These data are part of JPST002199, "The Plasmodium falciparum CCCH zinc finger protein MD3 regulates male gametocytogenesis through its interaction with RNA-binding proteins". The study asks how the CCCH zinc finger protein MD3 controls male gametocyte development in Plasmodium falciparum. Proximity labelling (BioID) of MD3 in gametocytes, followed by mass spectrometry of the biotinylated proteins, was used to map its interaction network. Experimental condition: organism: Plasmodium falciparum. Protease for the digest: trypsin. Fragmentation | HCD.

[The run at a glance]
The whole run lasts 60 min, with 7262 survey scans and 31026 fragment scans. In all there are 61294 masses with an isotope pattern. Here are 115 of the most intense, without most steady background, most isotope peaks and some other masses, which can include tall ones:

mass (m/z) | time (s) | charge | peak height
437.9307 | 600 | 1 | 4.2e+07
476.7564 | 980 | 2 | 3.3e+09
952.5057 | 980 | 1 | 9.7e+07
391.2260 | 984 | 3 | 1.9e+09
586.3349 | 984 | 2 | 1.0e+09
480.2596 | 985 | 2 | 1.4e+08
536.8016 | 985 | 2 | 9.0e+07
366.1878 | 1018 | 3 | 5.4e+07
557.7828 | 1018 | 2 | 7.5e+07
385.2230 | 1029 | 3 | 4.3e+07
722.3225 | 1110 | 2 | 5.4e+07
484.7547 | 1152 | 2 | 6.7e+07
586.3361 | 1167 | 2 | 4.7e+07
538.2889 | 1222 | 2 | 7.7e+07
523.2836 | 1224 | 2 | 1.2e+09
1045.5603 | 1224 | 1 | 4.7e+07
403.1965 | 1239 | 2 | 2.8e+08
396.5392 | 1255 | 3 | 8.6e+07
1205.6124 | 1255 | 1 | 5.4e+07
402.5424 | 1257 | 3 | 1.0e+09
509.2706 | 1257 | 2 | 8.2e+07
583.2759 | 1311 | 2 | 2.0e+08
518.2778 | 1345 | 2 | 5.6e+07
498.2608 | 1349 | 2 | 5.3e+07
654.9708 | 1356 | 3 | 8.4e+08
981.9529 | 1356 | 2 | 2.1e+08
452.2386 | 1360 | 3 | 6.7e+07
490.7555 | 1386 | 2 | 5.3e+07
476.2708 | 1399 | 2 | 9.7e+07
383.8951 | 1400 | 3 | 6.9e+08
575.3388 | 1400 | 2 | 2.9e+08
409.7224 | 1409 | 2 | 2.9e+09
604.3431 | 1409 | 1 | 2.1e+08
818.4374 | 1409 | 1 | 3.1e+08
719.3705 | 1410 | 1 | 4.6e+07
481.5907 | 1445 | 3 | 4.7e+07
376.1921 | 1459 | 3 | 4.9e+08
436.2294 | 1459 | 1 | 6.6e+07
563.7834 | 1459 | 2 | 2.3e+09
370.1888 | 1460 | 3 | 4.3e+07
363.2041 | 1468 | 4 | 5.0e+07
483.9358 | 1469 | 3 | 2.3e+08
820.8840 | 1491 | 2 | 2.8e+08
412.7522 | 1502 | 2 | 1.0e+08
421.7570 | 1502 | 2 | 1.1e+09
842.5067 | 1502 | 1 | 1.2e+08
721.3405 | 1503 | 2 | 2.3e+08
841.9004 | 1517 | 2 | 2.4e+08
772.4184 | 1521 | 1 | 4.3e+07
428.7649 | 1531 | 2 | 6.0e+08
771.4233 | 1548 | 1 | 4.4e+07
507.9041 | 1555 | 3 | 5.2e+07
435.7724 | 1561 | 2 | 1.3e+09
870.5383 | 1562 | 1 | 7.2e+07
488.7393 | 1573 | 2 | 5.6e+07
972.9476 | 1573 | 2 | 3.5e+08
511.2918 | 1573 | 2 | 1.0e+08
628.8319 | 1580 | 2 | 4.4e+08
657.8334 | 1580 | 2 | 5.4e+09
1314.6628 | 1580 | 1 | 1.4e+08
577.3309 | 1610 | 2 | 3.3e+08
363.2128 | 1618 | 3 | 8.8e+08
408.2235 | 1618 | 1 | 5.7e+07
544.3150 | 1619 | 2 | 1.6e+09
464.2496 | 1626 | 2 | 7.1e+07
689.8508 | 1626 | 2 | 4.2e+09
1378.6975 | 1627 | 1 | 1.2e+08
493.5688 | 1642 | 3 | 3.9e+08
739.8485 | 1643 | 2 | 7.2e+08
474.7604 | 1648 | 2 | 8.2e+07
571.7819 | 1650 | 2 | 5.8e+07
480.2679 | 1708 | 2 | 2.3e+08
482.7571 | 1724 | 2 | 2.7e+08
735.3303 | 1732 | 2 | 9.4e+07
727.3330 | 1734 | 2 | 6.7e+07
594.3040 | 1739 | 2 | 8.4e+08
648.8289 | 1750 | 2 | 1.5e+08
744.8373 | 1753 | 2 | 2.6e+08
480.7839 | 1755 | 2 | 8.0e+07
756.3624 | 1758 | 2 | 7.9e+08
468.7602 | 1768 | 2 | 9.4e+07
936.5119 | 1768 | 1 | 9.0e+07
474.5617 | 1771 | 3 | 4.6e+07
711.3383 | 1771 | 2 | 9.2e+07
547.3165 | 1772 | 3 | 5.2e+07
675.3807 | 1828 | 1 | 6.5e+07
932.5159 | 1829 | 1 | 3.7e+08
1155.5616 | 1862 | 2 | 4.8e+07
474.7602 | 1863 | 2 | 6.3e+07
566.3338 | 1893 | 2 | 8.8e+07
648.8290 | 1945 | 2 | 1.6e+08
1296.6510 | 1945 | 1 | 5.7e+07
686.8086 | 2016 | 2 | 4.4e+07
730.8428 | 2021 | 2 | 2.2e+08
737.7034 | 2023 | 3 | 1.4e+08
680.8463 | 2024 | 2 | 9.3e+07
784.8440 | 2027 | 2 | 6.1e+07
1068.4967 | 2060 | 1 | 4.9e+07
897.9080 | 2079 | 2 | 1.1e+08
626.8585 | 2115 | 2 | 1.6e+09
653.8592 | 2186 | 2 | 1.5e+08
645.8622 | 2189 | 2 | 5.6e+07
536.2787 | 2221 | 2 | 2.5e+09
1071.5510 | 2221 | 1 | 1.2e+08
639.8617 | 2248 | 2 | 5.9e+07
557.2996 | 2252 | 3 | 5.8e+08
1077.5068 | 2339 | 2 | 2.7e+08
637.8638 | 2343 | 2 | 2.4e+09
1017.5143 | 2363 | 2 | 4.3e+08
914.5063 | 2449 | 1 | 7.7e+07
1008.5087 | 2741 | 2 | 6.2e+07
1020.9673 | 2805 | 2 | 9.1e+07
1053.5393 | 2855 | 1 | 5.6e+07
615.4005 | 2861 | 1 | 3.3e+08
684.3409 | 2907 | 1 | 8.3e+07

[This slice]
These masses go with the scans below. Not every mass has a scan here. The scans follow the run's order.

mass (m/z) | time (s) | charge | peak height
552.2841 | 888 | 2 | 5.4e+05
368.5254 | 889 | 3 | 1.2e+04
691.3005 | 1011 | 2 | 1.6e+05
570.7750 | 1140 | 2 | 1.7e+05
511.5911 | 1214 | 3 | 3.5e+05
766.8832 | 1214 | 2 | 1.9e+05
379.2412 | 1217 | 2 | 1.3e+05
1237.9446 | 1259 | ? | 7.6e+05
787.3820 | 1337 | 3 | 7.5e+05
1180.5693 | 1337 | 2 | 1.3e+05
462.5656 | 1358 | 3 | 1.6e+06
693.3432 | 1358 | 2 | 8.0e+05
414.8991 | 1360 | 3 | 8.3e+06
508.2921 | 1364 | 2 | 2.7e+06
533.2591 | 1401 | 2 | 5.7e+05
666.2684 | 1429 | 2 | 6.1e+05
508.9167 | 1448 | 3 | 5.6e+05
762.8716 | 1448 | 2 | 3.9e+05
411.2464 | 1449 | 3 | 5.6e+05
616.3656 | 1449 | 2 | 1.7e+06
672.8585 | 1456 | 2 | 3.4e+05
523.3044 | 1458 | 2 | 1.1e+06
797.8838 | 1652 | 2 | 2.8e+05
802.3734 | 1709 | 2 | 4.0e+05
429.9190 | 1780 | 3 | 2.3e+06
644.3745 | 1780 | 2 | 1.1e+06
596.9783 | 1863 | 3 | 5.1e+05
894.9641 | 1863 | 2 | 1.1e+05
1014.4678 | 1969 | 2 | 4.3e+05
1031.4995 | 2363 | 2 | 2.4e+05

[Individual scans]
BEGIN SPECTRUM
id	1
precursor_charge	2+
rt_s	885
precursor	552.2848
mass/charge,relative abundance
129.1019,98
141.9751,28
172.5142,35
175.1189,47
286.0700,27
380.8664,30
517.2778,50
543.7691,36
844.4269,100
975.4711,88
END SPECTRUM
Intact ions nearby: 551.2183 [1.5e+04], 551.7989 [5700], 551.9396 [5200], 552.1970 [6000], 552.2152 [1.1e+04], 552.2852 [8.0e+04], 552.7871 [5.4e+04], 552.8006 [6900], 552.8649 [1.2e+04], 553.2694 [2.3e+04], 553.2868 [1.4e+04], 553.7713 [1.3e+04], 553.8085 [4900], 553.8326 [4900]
Peak assignments:
y1 +R	175.1189
y4 +VNE	517.2778
y7 +NNV	844.4269
y8 +M	975.4711
precursor-NH3++	543.7691
Top hit: KMNNVVNER, near certain, 99%

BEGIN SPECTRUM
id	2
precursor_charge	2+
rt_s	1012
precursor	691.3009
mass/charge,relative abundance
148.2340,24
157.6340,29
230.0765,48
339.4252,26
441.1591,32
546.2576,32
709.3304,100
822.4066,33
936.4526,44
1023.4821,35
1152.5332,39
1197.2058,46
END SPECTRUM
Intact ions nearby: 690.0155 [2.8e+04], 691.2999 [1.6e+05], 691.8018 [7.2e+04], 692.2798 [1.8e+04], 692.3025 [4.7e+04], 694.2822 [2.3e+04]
Peak assignments:
y4	546.2576
y5 +Y	709.3304
y6 +I	822.4066
y7 +N	936.4526
y8 +S	1023.4821
y9 +E	1152.5332
b2 +ND	230.0765
Top hit: NDESNIYENQR, near certain, 99%

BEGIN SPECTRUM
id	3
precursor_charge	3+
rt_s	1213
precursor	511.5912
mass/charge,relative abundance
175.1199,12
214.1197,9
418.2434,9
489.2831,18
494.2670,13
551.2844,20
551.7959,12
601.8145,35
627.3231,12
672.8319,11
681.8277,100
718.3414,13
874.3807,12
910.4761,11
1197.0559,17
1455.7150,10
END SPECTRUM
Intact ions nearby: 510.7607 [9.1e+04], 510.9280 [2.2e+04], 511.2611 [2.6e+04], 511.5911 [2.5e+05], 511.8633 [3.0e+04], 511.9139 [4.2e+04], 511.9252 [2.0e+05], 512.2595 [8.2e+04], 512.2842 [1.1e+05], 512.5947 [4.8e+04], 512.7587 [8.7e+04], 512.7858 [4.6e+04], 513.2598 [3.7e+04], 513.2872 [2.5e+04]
Peak assignments:
y1 +R	175.1199
y4 +NVT	489.2831
y6 +ND	718.3414
y8++ +LR	494.2670
y9++ +N	551.2844
y10++ +T	601.8145
y11++ +C[Carbamidomethyl]	681.8277
y11-H2O++	672.8319
internal NV	214.1197
Top hit: GIC[Carbamidomethyl]TNLRNDNVTR, near certain, 99%

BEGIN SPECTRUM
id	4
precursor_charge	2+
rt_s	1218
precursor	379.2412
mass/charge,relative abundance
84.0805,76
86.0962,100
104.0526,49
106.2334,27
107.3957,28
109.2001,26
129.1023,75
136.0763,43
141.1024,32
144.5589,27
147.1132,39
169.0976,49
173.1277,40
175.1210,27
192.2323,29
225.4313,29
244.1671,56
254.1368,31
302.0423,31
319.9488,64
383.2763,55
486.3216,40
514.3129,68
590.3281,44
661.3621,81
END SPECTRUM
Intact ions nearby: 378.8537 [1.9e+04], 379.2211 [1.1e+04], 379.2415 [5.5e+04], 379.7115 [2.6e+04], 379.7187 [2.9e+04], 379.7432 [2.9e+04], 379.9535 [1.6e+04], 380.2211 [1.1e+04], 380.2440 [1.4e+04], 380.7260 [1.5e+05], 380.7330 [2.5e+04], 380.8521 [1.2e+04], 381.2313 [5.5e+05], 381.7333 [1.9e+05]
Peak assignments: none
Top hit: not identified

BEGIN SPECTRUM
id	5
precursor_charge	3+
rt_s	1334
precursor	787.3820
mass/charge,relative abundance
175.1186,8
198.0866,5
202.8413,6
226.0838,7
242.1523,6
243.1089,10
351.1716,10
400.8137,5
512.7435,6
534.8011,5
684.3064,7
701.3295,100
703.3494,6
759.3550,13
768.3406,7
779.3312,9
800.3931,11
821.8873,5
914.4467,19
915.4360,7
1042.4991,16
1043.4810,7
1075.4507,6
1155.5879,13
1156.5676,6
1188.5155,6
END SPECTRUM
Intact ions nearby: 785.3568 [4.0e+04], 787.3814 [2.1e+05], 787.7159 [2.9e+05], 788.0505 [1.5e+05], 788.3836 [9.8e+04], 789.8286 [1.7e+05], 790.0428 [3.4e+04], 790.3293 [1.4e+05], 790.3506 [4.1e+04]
Peak assignments:
y1 +R	175.1186
y6	701.3295
y6++	351.1716
y7 +V	800.3931
y8 +N	914.4467
y9 +Q	1042.4991
y10 +I	1155.5879
b2 +QN	243.1089
y6-NH3	684.3064
y9-H2O++	512.7435
b2-NH3	226.0838
b9-NH3	1075.4507
b10-NH3	1188.5155
b14-NH3++	821.8873
Top hit: QNNENSNKYIIQNVPNNNSR, very likely, 90%

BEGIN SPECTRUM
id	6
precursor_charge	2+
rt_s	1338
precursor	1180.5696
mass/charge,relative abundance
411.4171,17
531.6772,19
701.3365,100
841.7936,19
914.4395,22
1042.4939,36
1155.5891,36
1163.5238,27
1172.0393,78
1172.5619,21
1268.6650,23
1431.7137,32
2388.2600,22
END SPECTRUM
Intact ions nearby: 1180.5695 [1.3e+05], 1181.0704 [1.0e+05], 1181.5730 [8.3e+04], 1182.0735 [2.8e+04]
Same neutral mass as scan 5, in a different charge state and at about the same time. Shared peaks include that scan's y6, y8, y9 and y10.
Peak assignments:
y6	701.3365
y8 +NV	914.4395
y9 +Q	1042.4939
y10 +I	1155.5891
y11 +I	1268.6650
y12 +Y	1431.7137
precursor-NH3++	1172.0393
Top hit: QNNENSNKYIIQNVPNNNSR, very likely, 90%

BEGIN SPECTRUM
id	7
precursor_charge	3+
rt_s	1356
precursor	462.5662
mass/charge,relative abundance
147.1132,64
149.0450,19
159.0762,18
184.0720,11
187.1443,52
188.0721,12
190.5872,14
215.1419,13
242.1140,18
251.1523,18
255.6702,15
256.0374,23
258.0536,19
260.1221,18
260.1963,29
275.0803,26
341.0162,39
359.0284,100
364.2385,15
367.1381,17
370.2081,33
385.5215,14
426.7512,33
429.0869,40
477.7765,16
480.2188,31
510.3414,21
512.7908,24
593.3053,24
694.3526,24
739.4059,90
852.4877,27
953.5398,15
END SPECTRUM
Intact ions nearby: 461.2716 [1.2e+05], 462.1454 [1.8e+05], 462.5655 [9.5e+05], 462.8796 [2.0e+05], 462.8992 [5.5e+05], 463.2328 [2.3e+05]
Peak assignments:
y1 +K	147.1132
y2 +I	260.1963
y3++ +L	187.1443
y4 +H	510.3414
y4++	255.6702
y6 +ND	739.4059
y6++	370.2081
y7 +I	852.4877
y7++	426.7512
y8 +T	953.5398
y9++ +A	512.7908
b2 +NC[Carbamidomethyl]	275.0803
b2-NH3	258.0536
internal SA	159.0762
internal SAT-H2O	242.1140
internal HL	251.1523
internal SAT	260.1221
internal NDH	367.1381
internal INDH	480.2188
Top hit: NC[Carbamidomethyl]SATINDHLIK, near certain, 99%

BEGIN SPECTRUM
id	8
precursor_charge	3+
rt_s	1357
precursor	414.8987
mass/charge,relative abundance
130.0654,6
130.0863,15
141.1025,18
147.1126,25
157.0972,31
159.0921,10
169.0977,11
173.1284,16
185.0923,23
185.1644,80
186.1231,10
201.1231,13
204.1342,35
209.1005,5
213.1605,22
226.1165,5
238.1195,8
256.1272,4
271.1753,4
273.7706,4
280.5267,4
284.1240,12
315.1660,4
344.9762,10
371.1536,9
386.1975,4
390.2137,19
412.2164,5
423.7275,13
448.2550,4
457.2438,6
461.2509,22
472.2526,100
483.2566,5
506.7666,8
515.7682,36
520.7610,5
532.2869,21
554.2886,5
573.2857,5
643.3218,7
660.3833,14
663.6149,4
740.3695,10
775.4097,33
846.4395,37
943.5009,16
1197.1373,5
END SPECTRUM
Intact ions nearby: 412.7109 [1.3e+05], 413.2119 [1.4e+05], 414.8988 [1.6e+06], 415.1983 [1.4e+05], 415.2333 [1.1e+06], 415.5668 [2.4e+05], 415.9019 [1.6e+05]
Peak assignments:
y1 +K	147.1126
y6	846.4395
y6++	423.7275
y7 +P	943.5009
y7++	472.2526
y8++ +S	515.7682
b2 +VL	213.1605
y1-NH3	130.0863
y8-H2O++	506.7666
a2	185.1644
internal SP-CO	157.0972
internal LS-CO	173.1284
internal SP	185.0923
internal LS	201.1231
Top hit: VLSPEEERRK, likely, 65%

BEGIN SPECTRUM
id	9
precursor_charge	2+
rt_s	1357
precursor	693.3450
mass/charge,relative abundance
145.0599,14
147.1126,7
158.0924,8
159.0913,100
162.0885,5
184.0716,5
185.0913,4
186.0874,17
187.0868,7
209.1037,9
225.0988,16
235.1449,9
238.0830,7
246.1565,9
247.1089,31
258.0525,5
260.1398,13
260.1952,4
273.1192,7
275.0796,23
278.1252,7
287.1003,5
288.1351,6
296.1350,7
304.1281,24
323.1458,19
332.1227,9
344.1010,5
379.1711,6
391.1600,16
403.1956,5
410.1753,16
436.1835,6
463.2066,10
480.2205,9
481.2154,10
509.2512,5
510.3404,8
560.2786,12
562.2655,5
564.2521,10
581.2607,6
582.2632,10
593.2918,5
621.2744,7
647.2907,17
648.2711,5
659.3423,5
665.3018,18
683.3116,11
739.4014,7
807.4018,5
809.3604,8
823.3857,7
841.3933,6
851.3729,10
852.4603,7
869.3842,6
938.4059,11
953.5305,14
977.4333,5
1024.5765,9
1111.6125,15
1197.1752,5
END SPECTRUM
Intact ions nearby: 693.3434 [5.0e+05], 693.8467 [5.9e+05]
The same neutral mass as scan 7, in a different charge state and at about the same time. Shared peaks include that scan's b2, y1, y2, y4, y6 and y8.
Peak assignments:
y1 +K	147.1126
y2 +I	260.1952
y4 +HL	510.3404
y6 +ND	739.4014
y8 +TI	953.5305
y9 +A	1024.5765
y10 +S	1111.6125
b2 +NC[Carbamidomethyl]	275.0796
b6	647.2907
b2-NH3	258.0525
b3-H2O	344.1010
Top hit: NC[Carbamidomethyl]SATINDHLIK, near certain, 99%

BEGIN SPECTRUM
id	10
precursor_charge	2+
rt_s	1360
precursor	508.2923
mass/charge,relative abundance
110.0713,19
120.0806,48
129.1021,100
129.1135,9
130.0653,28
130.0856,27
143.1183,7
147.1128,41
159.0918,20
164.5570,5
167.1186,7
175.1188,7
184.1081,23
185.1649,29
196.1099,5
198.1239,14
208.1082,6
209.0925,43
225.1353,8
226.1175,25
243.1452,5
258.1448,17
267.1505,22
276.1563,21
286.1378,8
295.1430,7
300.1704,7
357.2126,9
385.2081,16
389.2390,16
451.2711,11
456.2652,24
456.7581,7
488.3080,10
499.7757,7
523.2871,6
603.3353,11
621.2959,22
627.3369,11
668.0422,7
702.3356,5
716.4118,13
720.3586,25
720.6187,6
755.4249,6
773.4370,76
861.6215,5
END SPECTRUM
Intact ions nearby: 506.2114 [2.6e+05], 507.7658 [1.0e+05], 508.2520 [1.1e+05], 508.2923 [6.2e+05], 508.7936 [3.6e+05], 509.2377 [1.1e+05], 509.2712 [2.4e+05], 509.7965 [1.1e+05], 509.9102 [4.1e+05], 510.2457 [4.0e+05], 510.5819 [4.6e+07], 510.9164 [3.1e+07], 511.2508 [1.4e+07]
Peak assignments:
y1 +K	147.1128
y2 +E	276.1563
y3 +L	389.2390
y4 +V	488.3080
y5 +D	603.3353
y6 +L	716.4118
y7 +G	773.4370
y8++ +K	451.2711
b2 +NK	243.1452
b3 +G	300.1704
y1-H2O	129.1021
y1-NH3	130.0856
y2-H2O	258.1448
y7-H2O	755.4249
b2-H2O	225.1353
b2-NH3	226.1175
b4-H2O++	198.1239
precursor-NH3++	499.7757
internal GLD	286.1378
internal GLDV	385.2081
Top hit: NKGLDVLEK, near certain, 99%

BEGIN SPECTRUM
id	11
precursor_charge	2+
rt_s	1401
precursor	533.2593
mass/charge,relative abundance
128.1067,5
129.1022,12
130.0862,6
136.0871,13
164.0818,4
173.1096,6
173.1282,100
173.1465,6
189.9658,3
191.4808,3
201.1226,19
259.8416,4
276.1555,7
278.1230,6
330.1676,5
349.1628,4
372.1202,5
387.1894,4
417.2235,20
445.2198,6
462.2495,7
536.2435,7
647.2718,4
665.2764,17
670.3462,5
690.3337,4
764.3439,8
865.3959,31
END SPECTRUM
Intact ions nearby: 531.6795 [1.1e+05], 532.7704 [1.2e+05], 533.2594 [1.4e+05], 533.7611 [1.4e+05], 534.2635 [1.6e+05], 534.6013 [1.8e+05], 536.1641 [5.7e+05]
Peak assignments:
y2 +EK	276.1555
y4 +ME	536.2435
y5 +E	665.2764
y6 +V	764.3439
y7 +T	865.3959
b2 +SI	201.1226
y1-H2O	129.1022
y1-NH3	130.0862
y3-H2O	387.1894
y5-H2O	647.2718
a2	173.1282
internal TVE	330.1676
Top hit: SITVEMEEK, near certain, 99%

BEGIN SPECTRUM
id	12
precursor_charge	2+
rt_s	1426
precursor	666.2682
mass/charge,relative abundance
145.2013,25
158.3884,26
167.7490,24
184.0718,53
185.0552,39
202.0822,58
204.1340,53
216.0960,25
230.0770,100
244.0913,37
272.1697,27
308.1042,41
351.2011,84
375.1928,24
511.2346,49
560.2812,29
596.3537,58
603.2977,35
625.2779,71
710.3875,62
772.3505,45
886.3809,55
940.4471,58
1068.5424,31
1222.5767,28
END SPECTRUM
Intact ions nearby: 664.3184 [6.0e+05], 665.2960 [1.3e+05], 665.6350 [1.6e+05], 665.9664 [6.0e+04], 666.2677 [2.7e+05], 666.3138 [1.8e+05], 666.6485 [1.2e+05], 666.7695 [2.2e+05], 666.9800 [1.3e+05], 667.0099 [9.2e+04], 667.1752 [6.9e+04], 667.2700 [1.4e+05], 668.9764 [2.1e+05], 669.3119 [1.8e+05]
Peak assignments:
y2 +GK	204.1340
y3 +F	351.2011
y4 +C[Carbamidomethyl]	511.2346
y5 +N	625.2779
y6 +F	772.3505
y7 +N	886.3809
b2 +ND	230.0770
a2	202.0822
internal TN	216.0960
internal C[Carbamidomethyl]F	308.1042
Top hit: NDDTNFNC[Carbamidomethyl]FGK, near certain, 99%

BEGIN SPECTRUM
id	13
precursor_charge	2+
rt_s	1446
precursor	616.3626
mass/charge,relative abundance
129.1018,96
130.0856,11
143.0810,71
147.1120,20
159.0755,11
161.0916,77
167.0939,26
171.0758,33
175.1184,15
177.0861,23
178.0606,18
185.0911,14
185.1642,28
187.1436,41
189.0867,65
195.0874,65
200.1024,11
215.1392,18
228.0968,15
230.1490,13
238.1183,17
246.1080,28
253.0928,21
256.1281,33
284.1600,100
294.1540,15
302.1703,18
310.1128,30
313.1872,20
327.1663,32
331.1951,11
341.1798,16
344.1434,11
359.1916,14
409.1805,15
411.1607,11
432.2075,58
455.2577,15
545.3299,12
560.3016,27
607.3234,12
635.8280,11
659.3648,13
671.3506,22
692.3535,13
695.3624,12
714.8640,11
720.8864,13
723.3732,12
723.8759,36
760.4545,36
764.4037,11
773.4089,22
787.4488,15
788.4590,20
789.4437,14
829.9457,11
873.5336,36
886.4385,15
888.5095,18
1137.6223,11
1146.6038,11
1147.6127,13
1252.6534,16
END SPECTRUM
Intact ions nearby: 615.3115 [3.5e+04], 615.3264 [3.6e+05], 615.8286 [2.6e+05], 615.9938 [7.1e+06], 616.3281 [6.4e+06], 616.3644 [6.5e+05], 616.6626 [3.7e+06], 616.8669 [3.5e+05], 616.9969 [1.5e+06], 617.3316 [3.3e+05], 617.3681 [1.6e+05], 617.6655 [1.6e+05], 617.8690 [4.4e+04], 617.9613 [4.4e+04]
Peak assignments:
y1 +K	147.1120
y5	545.3299
y7 +SK	760.4545
y8 +I	873.5336
b3 +SGT	246.1080
b4 +I	359.1916
y1-H2O	129.1018
y1-NH3	130.0856
b3-H2O	228.0968
b4-H2O	341.1798
a4	331.1951
Top hit: SGTIISKGVLEK, very likely, 90%

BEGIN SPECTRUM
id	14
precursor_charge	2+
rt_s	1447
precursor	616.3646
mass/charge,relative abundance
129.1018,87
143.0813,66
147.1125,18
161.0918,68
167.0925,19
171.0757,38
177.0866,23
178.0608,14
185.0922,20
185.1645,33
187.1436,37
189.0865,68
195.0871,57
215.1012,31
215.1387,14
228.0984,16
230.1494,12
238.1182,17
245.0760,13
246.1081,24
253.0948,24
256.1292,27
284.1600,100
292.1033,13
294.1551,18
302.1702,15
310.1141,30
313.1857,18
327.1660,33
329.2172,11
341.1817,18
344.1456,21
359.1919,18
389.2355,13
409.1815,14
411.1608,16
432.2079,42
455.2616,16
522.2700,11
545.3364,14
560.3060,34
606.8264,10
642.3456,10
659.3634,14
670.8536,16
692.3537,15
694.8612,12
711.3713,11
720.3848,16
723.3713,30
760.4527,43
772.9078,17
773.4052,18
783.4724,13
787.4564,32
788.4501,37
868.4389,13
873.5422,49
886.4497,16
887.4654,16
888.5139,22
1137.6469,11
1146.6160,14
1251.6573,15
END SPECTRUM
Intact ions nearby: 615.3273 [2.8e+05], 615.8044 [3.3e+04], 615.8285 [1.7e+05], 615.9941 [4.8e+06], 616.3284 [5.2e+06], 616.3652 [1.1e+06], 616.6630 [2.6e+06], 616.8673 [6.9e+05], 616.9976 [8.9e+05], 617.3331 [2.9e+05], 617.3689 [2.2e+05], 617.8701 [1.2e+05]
The same precursor as scan 13 and at about the same time. Shared peaks include that scan's b3, b4, y1, y5, y7 and y8.
Peak assignments:
y1 +K	147.1125
y3 +LE	389.2355
y5 +GV	545.3364
y7 +SK	760.4527
y8 +I	873.5422
b3 +SGT	246.1081
b4 +I	359.1919
y1-H2O	129.1018
b3-H2O	228.0984
b4-H2O	341.1817
Top hit: SGTIISKGVLEK, very likely, 90%

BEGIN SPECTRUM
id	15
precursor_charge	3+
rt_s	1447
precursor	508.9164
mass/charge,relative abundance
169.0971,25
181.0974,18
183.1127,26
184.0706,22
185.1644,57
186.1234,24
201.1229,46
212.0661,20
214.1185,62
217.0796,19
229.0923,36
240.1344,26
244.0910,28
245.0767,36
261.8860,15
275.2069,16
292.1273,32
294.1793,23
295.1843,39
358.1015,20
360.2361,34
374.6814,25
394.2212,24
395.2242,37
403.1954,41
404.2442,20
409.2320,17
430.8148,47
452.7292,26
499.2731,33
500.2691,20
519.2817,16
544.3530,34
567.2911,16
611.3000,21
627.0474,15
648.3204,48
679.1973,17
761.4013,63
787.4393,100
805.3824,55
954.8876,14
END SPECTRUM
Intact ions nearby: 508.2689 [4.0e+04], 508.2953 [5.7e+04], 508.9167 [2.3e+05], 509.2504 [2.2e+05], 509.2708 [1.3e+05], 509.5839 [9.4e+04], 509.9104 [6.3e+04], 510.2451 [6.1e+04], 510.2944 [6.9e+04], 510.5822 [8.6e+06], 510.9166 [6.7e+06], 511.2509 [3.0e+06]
Peak assignments:
y2 +KK	275.2069
y3 +E	404.2442
y4 +D	519.2817
y5 +E	648.3204
y6 +I	761.4013
y9++ +QMI	567.2911
b2 +NN	229.0923
b2-NH3	212.0661
Top hit: NNYQMIIEDEKK, near certain, 99%

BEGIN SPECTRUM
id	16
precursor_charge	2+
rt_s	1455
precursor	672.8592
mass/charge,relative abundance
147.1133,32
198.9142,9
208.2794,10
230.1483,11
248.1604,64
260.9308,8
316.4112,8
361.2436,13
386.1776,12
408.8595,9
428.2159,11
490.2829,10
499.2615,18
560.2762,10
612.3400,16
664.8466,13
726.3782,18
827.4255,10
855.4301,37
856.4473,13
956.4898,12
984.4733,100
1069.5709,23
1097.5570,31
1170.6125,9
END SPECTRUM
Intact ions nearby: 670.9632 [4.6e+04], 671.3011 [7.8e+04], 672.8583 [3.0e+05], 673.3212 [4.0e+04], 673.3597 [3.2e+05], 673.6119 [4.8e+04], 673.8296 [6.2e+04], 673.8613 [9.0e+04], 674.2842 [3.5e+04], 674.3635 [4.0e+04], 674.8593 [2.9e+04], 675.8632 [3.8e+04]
Peak assignments:
y1 +K	147.1133
y2 +T	248.1604
y3 +I	361.2436
y4 +E	490.2829
b3 +RND	386.1776
b4 +I	499.2615
b5 +L	612.3400
b7 +NE	855.4301
b7++	428.2159
b8 +E	984.4733
b9 +I	1097.5570
y2-H2O	230.1483
Top hit: RNDILNEEITK, near certain, 99%

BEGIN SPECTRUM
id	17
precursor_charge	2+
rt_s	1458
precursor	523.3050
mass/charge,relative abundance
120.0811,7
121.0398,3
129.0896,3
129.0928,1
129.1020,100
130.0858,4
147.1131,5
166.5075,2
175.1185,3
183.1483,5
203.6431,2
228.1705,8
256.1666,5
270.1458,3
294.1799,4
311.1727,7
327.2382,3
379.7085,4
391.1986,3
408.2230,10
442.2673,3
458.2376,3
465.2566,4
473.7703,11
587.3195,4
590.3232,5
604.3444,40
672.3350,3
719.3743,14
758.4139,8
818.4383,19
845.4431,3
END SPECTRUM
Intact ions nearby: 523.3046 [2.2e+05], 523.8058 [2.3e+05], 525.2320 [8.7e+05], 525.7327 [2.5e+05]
Peak assignments:
y1 +K	147.1131
y4 +EWK[Methyl]	604.3444
y5 +D	719.3743
y6 +V	818.4383
b2 +KV	228.1705
b3 +V	327.2382
b4 +D	442.2673
y1-H2O	129.1020
y1-NH3	130.0858
y4-NH3	587.3195
internal EWK[Methyl]	458.2376
Top hit: KVVDEWK[Methyl]K, likely, 80%

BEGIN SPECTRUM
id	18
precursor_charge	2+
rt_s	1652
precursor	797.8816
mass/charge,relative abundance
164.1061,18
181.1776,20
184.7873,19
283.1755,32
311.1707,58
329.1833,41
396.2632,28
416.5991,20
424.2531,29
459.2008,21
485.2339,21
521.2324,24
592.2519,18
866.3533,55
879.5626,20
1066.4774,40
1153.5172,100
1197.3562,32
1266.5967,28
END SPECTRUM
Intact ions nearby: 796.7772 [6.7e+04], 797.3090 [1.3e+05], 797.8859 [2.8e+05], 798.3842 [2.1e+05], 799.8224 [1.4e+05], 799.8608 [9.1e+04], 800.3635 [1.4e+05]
Peak assignments:
y4	521.2324
y7 +SEE	866.3533
y9 +SI	1066.4774
y10 +S	1153.5172
y11 +I	1266.5967
b4	329.1833
b4-H2O	311.1707
b5-H2O	424.2531
Top hit: LGGTISSISEEEMNK, very likely, 90%

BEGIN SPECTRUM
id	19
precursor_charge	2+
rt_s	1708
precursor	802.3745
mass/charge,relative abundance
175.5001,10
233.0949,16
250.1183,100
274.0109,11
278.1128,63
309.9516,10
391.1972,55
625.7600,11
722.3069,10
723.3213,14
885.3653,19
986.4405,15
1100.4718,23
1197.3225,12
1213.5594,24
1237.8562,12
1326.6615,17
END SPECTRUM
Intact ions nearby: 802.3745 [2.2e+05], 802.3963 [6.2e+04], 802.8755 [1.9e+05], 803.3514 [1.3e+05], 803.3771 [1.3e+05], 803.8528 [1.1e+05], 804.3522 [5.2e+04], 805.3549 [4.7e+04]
Peak assignments:
y6	722.3069
y7 +Y	885.3653
y8 +T	986.4405
y9 +N	1100.4718
y10 +I	1213.5594
y11 +I	1326.6615
b2 +NY	278.1128
b3 +I	391.1972
a2	250.1183
Top hit: NYIINTYNNMESK, near certain, 99%

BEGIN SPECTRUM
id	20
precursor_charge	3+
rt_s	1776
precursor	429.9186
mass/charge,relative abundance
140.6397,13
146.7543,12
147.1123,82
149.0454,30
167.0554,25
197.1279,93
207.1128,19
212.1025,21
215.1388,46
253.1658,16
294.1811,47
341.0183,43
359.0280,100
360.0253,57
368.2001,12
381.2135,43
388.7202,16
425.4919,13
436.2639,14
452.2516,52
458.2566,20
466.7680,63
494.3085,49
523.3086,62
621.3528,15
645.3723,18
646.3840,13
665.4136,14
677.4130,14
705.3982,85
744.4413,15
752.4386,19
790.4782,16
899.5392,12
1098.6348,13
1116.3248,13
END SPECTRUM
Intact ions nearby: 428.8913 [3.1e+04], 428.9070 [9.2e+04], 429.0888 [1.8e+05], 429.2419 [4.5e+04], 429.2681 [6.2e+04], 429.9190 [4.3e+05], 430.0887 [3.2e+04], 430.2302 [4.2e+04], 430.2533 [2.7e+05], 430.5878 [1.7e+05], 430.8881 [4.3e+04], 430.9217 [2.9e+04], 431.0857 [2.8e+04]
Peak assignments:
y1 +K	147.1123
y2 +F	294.1811
y3 +S	381.2135
y4 +A	452.2516
y7++ +PNI	388.7202
y8++ +R	466.7680
y9++ +I	523.3086
y8-NH3++	458.2566
b4-H2O	494.3085
b6-H2O	705.3982
a2	215.1388
internal PN	212.1025
Top hit: EIIRPNIASFK, near certain, 99%

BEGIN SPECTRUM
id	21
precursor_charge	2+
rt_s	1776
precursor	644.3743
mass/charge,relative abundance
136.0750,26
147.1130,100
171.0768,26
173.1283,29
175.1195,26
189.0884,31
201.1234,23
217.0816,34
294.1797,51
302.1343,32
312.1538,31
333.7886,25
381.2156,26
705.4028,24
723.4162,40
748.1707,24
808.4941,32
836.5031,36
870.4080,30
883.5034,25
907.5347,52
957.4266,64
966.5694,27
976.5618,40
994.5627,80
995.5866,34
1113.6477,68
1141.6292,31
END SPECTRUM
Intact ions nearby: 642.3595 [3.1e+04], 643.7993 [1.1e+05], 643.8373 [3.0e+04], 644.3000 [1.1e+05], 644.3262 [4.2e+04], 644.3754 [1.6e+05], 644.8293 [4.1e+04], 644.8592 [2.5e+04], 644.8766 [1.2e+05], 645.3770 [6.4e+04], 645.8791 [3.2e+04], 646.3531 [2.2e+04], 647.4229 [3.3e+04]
The same neutral mass as scan 20, at another charge and at about the same time. Shared peaks include scan 20's y1, y2 and y3.
Peak assignments:
y1 +K	147.1130
y2 +F	294.1797
y3 +S	381.2156
b6	723.4162
b7 +I	836.5031
b8 +A	907.5347
b9 +S	994.5627
b10 +F	1141.6292
b6-H2O	705.4028
b9-H2O	976.5618
a9	966.5694
a10	1113.6477
Top hit: EIIRPNIASFK, near certain, 99%

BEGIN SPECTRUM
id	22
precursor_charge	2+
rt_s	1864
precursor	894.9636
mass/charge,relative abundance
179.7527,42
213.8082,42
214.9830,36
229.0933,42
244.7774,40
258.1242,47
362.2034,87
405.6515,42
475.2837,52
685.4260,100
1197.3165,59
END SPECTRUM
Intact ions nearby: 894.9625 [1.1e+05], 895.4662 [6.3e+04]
Peak assignments:
y4	362.2034
y5 +I	475.2837
y7 +PI	685.4260
b2 +NN	229.0933
Top hit: NNNNNKYEIPIIGASK, very likely, 90%

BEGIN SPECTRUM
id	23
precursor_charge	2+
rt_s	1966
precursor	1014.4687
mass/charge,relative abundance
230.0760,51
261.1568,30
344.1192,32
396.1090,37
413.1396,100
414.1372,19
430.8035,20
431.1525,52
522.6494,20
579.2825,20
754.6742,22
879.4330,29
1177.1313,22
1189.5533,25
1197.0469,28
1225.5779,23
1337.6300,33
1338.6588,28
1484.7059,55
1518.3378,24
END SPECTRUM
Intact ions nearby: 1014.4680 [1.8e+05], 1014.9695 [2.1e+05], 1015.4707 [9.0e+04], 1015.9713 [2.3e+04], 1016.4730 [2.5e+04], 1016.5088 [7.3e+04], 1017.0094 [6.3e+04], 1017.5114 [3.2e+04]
Peak assignments:
y2 +NK	261.1568
y7	879.4330
y11	1337.6300
y12 +F	1484.7059
b2 +DN	230.0760
b3 +N	344.1192
b4 +S	431.1525
b4-H2O	413.1396
Top hit: DNNSIFLETDNYNNLNK, very likely, 90%

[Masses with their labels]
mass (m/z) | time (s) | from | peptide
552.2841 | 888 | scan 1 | KMNNVVNER
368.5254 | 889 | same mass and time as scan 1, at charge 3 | KMNNVVNER
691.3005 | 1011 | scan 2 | NDESNIYENQR
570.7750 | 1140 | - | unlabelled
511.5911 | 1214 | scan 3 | GIC[Carbamidomethyl]TNLRNDNVTR
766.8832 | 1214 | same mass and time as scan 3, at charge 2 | GIC[Carbamidomethyl]TNLRNDNVTR
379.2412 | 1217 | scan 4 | unlabelled
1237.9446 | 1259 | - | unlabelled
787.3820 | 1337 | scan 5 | QNNENSNKYIIQNVPNNNSR
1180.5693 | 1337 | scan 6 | QNNENSNKYIIQNVPNNNSR
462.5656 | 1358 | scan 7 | NC[Carbamidomethyl]SATINDHLIK
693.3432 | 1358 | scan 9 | NC[Carbamidomethyl]SATINDHLIK
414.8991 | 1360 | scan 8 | VLSPEEERRK (uncertain)
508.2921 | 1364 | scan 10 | NKGLDVLEK
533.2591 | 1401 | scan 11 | SITVEMEEK
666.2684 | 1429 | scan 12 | NDDTNFNC[Carbamidomethyl]FGK
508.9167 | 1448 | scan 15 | NNYQMIIEDEKK
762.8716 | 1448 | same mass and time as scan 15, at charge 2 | NNYQMIIEDEKK
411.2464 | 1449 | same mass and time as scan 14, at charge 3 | SGTIISKGVLEK
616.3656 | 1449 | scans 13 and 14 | SGTIISKGVLEK
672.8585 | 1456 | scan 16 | RNDILNEEITK
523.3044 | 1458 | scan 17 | KVVDEWK[Methyl]K (uncertain)
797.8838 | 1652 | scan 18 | LGGTISSISEEEMNK
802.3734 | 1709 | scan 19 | NYIINTYNNMESK
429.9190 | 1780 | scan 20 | EIIRPNIASFK
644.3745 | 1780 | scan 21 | EIIRPNIASFK
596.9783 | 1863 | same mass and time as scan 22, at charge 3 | NNNNNKYEIPIIGASK
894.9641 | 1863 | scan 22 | NNNNNKYEIPIIGASK
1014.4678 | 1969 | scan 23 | DNNSIFLETDNYNNLNK
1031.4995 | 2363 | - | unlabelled